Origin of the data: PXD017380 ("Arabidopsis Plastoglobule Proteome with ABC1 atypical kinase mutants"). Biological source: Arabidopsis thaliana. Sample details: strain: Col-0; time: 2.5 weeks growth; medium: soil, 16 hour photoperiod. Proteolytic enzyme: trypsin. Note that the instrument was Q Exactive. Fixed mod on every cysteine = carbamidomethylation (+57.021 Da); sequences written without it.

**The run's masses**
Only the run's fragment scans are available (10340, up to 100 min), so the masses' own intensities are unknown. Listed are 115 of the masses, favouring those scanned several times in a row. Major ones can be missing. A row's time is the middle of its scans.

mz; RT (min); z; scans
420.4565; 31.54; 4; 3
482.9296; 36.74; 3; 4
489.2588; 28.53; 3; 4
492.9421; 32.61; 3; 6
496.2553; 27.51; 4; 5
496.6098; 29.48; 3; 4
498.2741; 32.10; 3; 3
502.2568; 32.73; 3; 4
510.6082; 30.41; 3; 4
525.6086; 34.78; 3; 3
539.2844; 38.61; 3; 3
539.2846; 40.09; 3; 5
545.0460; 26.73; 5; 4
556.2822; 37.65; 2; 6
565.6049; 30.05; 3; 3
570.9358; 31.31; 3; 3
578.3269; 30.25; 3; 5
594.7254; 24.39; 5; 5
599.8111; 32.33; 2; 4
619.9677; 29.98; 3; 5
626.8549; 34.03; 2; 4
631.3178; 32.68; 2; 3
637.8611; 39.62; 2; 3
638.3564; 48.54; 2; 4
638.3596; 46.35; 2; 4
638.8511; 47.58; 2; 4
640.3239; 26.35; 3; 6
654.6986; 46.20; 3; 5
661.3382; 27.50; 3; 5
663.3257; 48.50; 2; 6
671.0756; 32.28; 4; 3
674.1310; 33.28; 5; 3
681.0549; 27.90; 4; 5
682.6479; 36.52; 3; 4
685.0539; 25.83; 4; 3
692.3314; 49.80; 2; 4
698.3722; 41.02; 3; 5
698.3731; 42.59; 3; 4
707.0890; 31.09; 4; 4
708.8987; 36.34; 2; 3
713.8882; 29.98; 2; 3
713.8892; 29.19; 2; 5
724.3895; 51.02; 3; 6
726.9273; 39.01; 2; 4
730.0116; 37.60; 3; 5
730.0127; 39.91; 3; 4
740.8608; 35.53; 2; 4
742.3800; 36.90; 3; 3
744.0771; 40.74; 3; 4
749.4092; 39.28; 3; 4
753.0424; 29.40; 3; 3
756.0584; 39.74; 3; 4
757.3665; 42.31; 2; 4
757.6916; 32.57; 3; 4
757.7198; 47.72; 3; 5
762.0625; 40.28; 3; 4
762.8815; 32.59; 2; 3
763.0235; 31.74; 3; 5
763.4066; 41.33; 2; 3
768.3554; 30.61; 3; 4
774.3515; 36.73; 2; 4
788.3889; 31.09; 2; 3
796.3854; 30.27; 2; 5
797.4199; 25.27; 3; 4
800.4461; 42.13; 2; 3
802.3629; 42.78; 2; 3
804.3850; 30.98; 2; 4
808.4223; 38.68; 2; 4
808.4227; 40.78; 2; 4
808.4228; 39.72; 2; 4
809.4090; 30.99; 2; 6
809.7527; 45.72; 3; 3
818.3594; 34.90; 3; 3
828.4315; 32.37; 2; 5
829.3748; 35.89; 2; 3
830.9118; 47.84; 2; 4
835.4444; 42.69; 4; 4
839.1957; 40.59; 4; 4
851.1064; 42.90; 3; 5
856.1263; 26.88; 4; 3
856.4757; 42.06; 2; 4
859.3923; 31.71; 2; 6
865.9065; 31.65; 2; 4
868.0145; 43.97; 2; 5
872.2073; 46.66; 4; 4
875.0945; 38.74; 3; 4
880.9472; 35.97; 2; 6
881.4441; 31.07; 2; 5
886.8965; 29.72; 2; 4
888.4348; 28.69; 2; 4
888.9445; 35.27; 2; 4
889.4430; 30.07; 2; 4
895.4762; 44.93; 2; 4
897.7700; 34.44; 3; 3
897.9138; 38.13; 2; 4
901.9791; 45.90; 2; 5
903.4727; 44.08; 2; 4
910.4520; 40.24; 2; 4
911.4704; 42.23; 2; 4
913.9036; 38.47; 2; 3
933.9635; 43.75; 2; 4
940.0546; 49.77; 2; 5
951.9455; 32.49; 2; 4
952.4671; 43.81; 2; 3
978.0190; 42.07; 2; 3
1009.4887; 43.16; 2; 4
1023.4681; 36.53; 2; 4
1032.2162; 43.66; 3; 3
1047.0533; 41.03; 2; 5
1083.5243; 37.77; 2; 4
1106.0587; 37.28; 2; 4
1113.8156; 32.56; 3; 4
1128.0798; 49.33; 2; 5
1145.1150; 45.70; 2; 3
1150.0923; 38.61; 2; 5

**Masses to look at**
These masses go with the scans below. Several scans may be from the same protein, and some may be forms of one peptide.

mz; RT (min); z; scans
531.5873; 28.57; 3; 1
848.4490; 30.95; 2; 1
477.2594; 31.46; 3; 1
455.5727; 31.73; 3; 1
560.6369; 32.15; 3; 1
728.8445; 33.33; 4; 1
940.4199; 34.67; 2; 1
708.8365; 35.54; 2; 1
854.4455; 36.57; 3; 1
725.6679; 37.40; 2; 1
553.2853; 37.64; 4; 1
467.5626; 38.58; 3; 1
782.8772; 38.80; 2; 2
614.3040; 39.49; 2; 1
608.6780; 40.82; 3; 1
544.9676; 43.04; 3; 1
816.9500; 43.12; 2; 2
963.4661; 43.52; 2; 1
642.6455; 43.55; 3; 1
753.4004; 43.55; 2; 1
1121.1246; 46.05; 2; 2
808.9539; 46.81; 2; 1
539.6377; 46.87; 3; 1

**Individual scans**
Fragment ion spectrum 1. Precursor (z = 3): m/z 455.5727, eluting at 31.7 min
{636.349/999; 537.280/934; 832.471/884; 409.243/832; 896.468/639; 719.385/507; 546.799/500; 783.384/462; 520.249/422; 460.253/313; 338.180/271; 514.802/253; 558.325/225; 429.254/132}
Top candidate: ASNPVIM(+15.99)VQAYR
Match probability: 0.99
Peak identities:
636.349  y5
537.280  y4
832.471  y7-CH4SO
896.468  y7
719.385  y6-CH4SO
546.799  y9 2+
783.384  y6
520.249  y4-NH3
338.180  y2
514.802  y9-CH4SO 2+

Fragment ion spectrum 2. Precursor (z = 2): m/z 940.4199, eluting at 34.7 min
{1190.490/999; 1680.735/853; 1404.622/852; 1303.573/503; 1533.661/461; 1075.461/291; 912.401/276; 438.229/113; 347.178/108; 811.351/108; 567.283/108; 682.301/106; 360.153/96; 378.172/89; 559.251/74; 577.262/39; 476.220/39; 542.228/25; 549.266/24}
Top candidate: AQFETIDYTEDEYQK
Match probability: 0.99
Peak identities:
1190.490  y9
1680.735  y13
1404.622  y11
1303.573  y10
1533.661  y12
1075.461  y8
912.401  y7
438.229  y3
347.178  b3
811.351  y6
567.283  y4
682.301  y5
559.251  b5-H2O
577.262  b5
476.220  b4
549.266  y4-H2O

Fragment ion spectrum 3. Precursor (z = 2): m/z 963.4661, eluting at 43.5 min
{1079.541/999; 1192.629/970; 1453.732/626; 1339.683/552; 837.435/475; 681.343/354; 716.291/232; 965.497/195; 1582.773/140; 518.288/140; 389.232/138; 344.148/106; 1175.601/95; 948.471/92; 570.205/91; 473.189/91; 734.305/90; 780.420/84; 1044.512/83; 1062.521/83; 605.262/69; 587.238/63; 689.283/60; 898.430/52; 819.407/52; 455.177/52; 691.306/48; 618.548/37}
Top candidate: EDVENFINQGVYEIEK
Match probability: 0.99
Peak identities:
1079.541  y9
1192.629  y10
1453.732  y12
1339.683  y11
837.435  y7
681.343  y5
716.291  b6-H2O
965.497  y8
1582.773  y13
518.288  y4
389.232  y3
344.148  b3
1175.601  y10-NH3
948.471  y8-NH3
570.205  b5-NH3
473.189  b4
734.305  b6
780.420  y6
1062.521  y9-NH3
587.238  b5
455.177  b4-H2O

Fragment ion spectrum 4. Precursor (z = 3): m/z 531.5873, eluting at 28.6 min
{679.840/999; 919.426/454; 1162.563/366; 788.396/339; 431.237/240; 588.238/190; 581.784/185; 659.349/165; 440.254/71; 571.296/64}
Top candidate: SM(+15.99)PVDKMEEVAQGR
Match probability: 0.90
Peak identities:
679.840  y12 2+
919.426  y8
1162.563  y10
788.396  y7
431.237  y4
581.784  y10 2+
659.349  y6
440.254  internal-PVDK
571.296  internal-PVDKM

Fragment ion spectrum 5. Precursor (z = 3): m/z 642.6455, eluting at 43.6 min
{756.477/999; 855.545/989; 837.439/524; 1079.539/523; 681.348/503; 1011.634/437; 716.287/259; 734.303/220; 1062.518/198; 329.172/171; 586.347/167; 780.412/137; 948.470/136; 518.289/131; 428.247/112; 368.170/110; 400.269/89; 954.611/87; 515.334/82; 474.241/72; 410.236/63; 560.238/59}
Same neutral mass as scan 3, at another charge and at about the same time. The peaks in common include scan 3's b6, y4, y5, y6, y7 and y9.
Top candidate: EDVENFINQGVYEIEK
Match probability: 0.90
Peak identities:
837.439  y7
1079.539  y9
681.348  y5
716.287  b6-H2O
734.303  b6
1062.518  y9-NH3
780.412  y6
948.470  y8-NH3
518.289  y4
474.241  y8-H2O 2+

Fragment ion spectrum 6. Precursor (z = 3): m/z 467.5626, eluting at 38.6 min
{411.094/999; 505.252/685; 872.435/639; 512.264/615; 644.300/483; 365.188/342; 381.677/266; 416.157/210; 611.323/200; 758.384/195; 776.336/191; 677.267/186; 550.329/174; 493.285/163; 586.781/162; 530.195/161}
Top candidate: LDYHNFVFSMK
Match probability: 0.99
Peak identities:
505.252  y8 2+
872.435  y7
512.264  y4
644.300  y10 2+
365.188  y3
416.157  internal-DYH
611.323  y5
758.384  y6
586.781  y9 2+

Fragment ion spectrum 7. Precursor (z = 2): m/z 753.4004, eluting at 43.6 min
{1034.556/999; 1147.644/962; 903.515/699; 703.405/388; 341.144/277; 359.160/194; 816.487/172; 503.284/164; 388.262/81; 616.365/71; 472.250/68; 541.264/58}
Top candidate: DGSVLMSISLDQLK
Match probability: 0.99
Peak identities:
1034.556  y9
1147.644  y10
903.515  y8
703.405  y6
341.144  b4-H2O
359.160  b4
816.487  y7
503.284  y4
388.262  y3
616.365  y5

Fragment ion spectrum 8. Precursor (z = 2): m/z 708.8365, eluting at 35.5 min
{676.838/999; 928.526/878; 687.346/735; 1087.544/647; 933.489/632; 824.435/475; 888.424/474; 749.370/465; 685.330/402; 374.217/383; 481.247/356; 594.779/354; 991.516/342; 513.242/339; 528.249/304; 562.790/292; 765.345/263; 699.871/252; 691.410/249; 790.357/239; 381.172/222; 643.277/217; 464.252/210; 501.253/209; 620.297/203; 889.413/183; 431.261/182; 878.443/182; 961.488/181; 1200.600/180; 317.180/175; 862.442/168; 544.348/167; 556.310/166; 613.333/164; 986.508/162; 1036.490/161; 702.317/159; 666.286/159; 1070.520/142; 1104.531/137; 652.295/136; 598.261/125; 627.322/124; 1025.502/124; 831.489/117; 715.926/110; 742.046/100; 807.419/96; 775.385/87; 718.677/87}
Against scan 6, the neutral mass is about 15.99 Da heavier. Shifted by that mass, divided by the ion's charge: scan 6's y4 to 528.249, y5 to 627.322, y7 to 888.424, y8 2+ to 513.242, y9 2+ to 594.779.
Top candidate: LDYHNFVFSM(+15.99)K
Match probability: 0.99
Peak identities:
676.838  prec-CH4SO 2+
824.435  y7-CH4SO
888.424  y7
481.247  y8-CH4SO 2+
594.779  y9 2+
513.242  y8 2+
528.249  y4
790.357  b6
643.277  b5
464.252  y4-CH4SO
620.297  y10-CH4SO 2+
889.413  b7
961.488  y8-CH4SO
317.180  y3-CH4SO
1036.490  b8
652.295  y10 2+
627.322  y5
1025.502  y8

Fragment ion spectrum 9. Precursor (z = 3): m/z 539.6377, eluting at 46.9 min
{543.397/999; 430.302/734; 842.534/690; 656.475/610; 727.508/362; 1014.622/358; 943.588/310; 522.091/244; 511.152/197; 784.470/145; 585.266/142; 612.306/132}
Top candidate: GIAMTEATDALIGLIK
Match probability: 0.90
Peak identities:
543.397  y5
430.302  y4
842.534  y8
656.475  y6
727.508  y7
1014.622  y10
943.588  y9
585.266  b6-H2O

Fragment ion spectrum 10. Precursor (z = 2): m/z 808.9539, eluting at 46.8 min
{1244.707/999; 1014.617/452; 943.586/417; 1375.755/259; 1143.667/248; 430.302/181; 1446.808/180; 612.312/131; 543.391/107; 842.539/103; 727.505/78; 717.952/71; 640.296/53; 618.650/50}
Same neutral mass as scan 9, at another charge and at about the same time. The peaks in common include scan 9's y4, y5, y7, y8, y9 and y10.
Top candidate: GIAMTEATDALIGLIK
Match probability: 0.99
Peak identities:
1244.707  y12
1014.617  y10
943.586  y9
1375.755  y13
1143.667  y11
430.302  y4
1446.808  y14
543.391  y5
842.539  y8
727.505  y7

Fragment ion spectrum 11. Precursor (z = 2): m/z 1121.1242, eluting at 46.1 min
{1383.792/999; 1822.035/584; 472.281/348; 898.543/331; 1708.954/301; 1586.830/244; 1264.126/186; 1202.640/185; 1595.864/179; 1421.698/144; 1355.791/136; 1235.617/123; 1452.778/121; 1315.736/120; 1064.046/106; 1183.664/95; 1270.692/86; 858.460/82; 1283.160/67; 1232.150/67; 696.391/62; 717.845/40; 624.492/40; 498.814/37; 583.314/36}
Top candidate: VTLVELSRPSTSLPDILSGIGS
Match probability: 0.90
Peak identities:
1383.792  b13
1822.035  b17
898.543  b8
1708.954  b16
1586.830  y16
1595.864  b15
1355.791  a13
1183.664  b11
1270.692  b12
858.460  y9

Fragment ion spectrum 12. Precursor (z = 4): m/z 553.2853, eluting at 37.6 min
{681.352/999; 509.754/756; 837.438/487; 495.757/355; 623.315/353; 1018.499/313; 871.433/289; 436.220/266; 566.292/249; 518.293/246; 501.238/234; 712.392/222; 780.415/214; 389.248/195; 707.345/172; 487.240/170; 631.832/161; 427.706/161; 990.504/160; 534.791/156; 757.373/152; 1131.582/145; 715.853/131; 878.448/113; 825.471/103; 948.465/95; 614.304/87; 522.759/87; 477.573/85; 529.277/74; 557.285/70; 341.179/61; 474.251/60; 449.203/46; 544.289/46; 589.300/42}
Against scan 3, this peptide measures about 284.19 Da heavier. Shared peaks include scan 3's y5, y6 and y7. Shifted by that mass: scan 3's b4 to 757.373 (b6 here), b5 to 871.433 (b7 here), b6 to 1018.499 (b8 here).
Top candidate: KREDVENFINQGVYEIEK
Match probability: 0.99
Peak identities:
681.352  y5
509.754  b8 2+
837.438  y7
623.315  b10 2+
1018.499  b8
871.433  b7
436.220  b7 2+
566.292  b9 2+
501.238  b8-NH3 2+
780.415  y6
707.345  b12-NH3 2+
427.706  b7-NH3 2+
990.504  a8
757.373  b6
1131.582  b9
715.853  b12 2+
948.465  y8-NH3
614.304  b10-H2O 2+
477.573  b12 3+
529.277  b4
557.285  b9-H2O 2+
341.179  y5 2+
474.251  y8-H2O 2+
449.203  internal-GVYE

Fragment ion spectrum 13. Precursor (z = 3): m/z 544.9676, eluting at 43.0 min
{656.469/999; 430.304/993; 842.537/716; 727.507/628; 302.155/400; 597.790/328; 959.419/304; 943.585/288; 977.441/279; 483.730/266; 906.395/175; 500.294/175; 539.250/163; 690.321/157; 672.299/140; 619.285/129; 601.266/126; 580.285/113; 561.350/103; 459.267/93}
Against scan 10, this peptide measures about 15.99 Da heavier. Shared peaks include scan 10's y4, y7, y8 and y9.
Top candidate: GIAM(+15.99)TEATDALIGLIK
Match probability: 0.90
Peak identities:
656.469  y6
430.304  y4
842.537  y8
727.507  y7
959.419  b10-H2O
943.585  y9
977.441  b10
906.395  b9
690.321  b7
672.299  b7-H2O
619.285  b6
601.266  b6-H2O

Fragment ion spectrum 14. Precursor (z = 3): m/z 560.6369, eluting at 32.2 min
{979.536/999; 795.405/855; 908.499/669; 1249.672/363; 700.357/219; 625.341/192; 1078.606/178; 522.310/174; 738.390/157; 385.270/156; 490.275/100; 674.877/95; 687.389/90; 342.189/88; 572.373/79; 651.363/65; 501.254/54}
Top candidate: TVMVGNVALGSEHPIR
Match probability: 0.99
Peak identities:
979.536  y9
795.405  y7
908.499  y8
1249.672  y12
625.341  y12 2+
1078.606  y10
522.310  y4
738.390  y6
490.275  y9 2+
674.877  y13 2+
651.363  y5

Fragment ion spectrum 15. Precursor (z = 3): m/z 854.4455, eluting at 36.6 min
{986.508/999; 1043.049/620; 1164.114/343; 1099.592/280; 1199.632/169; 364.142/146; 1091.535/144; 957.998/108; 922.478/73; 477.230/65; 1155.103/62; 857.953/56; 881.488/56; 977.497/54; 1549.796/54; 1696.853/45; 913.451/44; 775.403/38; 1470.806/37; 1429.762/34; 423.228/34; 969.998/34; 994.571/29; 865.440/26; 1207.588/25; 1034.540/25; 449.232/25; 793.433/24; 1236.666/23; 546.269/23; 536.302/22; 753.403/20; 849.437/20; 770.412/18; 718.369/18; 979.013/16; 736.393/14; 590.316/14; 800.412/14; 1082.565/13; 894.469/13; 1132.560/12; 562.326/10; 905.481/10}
Top candidate: YAELLGAEERPLKPEEAELFEK
Match probability: 0.99
Peak identities:
986.508  y17 2+
1043.049  y18 2+
1164.114  y20 2+
1099.592  y19 2+
1199.632  y21 2+
1091.535  y9
957.998  y16 2+
922.478  y15 2+
477.230  b4
1155.103  y20-H2O 2+
857.953  y14 2+
977.497  y17-H2O 2+
1470.806  b13
1429.762  y12
423.228  y3
865.440  y7
1034.540  y18-NH3 2+
793.433  y13 2+
546.269  y9 2+
536.302  y4
849.437  y14-NH3 2+
718.369  b7
736.393  y6
590.316  b5
1132.560  b10
562.326  a5

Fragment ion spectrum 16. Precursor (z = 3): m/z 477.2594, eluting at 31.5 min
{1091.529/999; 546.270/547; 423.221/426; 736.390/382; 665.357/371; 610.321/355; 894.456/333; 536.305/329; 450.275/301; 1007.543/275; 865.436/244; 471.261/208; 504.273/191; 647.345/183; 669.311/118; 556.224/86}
Compared with scan 15, the neutral mass is about 1131.56 Da lighter. The peaks in common include scan 15's y3, y4, y6, y7, y9 and y9 2+.
Top candidate: PLKPEEAELFEK
Match probability: 0.99
Peak identities:
1091.529  y9
546.270  y9 2+
423.221  y3
736.390  y6
665.357  y5
610.321  y10 2+
894.456  b8
536.305  y4
1007.543  b9
865.436  y7
471.261  prec-H2O 3+
504.273  b9 2+
647.345  y5-H2O
669.311  internal-PEEAEL
556.224  internal-PEEAE

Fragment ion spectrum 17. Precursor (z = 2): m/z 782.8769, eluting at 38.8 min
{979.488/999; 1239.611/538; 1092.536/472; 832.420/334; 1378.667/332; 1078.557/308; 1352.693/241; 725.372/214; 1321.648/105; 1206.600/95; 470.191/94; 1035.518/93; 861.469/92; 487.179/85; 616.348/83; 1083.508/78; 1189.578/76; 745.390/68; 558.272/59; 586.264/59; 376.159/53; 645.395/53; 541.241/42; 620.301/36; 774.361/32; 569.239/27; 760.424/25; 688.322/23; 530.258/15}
Top candidate: WGDQVFSENLDVR
Match probability: 0.99
Peak identities:
979.488  y8
832.420  y7
1378.667  y12
1078.557  y9
1321.648  y11
616.348  y5
745.390  y6
558.272  a5
586.264  b5
774.361  prec-NH3 2+
569.239  b5-NH3

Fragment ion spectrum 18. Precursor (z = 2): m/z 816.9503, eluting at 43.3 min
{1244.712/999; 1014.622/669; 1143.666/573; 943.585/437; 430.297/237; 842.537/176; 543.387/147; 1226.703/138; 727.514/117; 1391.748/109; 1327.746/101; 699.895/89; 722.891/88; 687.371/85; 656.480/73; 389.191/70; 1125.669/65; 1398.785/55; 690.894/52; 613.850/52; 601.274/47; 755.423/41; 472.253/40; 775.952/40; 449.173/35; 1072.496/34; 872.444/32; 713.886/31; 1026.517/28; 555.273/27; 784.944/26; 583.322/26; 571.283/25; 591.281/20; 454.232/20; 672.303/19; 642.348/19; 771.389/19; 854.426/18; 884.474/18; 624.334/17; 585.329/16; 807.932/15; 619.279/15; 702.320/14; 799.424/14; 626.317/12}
The same neutral mass as scan 13, in a different charge state and at about the same time. The peaks in common include scan 13's b6, y6, y7, y8 and y9.
Top candidate: GIAM(+15.99)TEATDALIGLIK
Match probability: 0.99
Peak identities:
1244.712  y12
1014.622  y10
1143.666  y11
943.585  y9
842.537  y8
543.387  y5
1226.703  y12-H2O
727.514  y7
1391.748  y13
1327.746  y13-CH4SO
722.891  y14-H2O 2+
687.371  y13-H2O 2+
656.480  y6
389.191  b4
1398.785  y14-CH4SO
613.850  y12-H2O 2+
449.173  internal-AM(+15.99)TE
1072.496  b11-H2O
1026.517  b11-CH4SO
591.281  a6
672.303  b7-H2O
619.279  b6
626.317  b7-CH4SO

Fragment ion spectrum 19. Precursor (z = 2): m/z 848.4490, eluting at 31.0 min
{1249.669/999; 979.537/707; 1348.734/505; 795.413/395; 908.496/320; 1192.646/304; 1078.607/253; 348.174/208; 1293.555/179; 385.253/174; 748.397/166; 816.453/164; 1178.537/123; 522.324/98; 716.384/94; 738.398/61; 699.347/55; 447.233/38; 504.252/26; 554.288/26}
Against scan 14, this peptide measures about 15.99 Da heavier. Recurring here: that scan's y4, y6, y7, y8, y9, y10 and y12.
Top candidate: TVM(+15.99)VGNVALGSEHPIR
Match probability: 0.99
Peak identities:
1249.669  y12
979.537  y9
1348.734  y13
795.413  y7
908.496  y8
1192.646  y11
1078.607  y10
385.253  y3
748.397  y14 2+
816.453  prec-CH4SO 2+
522.324  y4
738.398  y6
699.347  b7-H2O
447.233  b4
504.252  b5

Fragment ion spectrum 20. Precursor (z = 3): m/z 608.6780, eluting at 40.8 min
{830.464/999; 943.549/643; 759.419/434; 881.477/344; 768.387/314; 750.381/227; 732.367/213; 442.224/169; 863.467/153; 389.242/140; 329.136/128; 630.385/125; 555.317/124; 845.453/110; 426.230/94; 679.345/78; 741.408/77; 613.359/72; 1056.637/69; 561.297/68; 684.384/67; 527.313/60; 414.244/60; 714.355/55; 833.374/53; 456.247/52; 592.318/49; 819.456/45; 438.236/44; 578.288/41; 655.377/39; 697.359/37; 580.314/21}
Top candidate: GPLSTPGSAIIAEQLIEK
Match probability: 0.90
Peak identities:
830.464  y7
943.549  y8
759.419  y6
881.477  b10
768.387  b9
750.381  b9-H2O
863.467  b10-H2O
389.242  y3
630.385  y5
679.345  b8-H2O
741.408  y6-H2O
613.359  y5-NH3
1056.637  y9
456.247  b5
592.318  b7-H2O
438.236  b5-H2O
697.359  b8

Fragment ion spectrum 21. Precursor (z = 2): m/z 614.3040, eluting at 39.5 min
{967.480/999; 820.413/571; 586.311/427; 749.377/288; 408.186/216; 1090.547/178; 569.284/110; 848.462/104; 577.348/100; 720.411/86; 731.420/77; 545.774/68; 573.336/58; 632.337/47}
Top candidate: M(+15.99)LFAYPWQR
Match probability: 0.99
Peak identities:
967.480  y7
820.413  y6
586.311  y4
749.377  y5
569.284  y4-NH3

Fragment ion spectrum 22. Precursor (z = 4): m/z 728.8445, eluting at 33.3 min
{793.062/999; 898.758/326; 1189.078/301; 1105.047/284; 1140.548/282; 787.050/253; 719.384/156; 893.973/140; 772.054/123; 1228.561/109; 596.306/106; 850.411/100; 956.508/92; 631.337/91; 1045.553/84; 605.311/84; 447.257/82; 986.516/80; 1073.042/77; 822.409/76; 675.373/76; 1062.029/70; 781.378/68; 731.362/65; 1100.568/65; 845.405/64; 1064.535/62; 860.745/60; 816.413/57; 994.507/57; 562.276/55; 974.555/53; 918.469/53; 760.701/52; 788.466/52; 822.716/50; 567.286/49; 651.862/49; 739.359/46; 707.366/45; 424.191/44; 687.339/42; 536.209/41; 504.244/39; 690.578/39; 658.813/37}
Top candidate: AFDDSPASSAEM(+15.99)EKEKQEQLLDGVSGK
Match probability: 0.90
Peak identities:
793.062  y22 3+
898.758  y25 3+
1189.078  y22 2+
1105.047  y20 2+
1140.548  y21 2+
1045.553  y10
447.257  y5
1073.042  y20-CH4SO 2+
675.373  y7
562.276  y6
760.701  y21 3+
788.466  y8
822.716  b22 3+
707.366  y13-NH3 2+
536.209  b5

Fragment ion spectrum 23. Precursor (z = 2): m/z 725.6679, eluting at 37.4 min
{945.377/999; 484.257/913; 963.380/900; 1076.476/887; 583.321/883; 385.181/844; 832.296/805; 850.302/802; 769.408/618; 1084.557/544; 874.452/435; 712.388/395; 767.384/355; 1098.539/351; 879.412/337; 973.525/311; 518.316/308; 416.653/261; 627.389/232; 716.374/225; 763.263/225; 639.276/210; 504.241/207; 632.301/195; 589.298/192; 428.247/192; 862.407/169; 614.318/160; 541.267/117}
Top candidate: unassigned

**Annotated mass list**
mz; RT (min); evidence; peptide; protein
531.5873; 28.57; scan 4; SM(+15.99)PVDKMEEVAQGR; SPPA
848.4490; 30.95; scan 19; TVM(+15.99)VGNVALGSEHPIR; ISPG
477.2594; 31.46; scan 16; PLKPEEAELFEK; SPPA
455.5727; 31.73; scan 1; ASNPVIM(+15.99)VQAYR; ISPG
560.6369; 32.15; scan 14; TVMVGNVALGSEHPIR; ISPG
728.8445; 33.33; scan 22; AFDDSPASSAEM(+15.99)EKEKQEQLLDGVSGK; SPPA
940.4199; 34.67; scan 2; AQFETIDYTEDEYQK; ISPG
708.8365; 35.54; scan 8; LDYHNFVFSM(+15.99)K; ISPG
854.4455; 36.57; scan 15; YAELLGAEERPLKPEEAELFEK; SPPA
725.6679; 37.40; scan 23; unassigned; -
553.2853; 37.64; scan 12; KREDVENFINQGVYEIEK; SPPA
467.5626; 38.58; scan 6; LDYHNFVFSMK; ISPG
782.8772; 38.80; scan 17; WGDQVFSENLDVR; ACS
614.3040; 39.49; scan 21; M(+15.99)LFAYPWQR; SPPA
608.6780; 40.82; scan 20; GPLSTPGSAIIAEQLIEK; SPPA
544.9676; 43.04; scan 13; GIAM(+15.99)TEATDALIGLIK; ISPG
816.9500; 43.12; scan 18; GIAM(+15.99)TEATDALIGLIK; ISPG
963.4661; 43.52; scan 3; EDVENFINQGVYEIEK; SPPA
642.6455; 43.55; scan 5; EDVENFINQGVYEIEK; SPPA
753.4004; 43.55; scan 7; DGSVLMSISLDQLK; ISPG
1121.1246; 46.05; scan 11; VTLVELSRPSTSLPDILSGIGS; SPPA
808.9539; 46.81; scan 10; GIAMTEATDALIGLIK; ISPG
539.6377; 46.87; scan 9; GIAMTEATDALIGLIK; ISPG

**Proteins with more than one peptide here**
- Scans 1, 2, 6, 7, 8, 9, 10, 13, 14, 18 and 19: 6 peptides of 4-hydroxy-3-methylbut-2-en-1-yl diphosphate synthase (ferredoxin), chloroplastic (ISPG, F4K0E8). These scans cover residues 89-104, 196-210, 271-293, 411-424 and 713-728 of its 741 residues.
- Scans 3, 4, 5, 11, 12, 15, 16, 20, 21 and 22: 9 peptides of Serine protease SPPA, chloroplastic (SPPA, Q9C9C0). These scans cover residues 60-86, 113-121, 302-319, 390-407, 511-532, 550-563 and 601-622 of its 677 residues.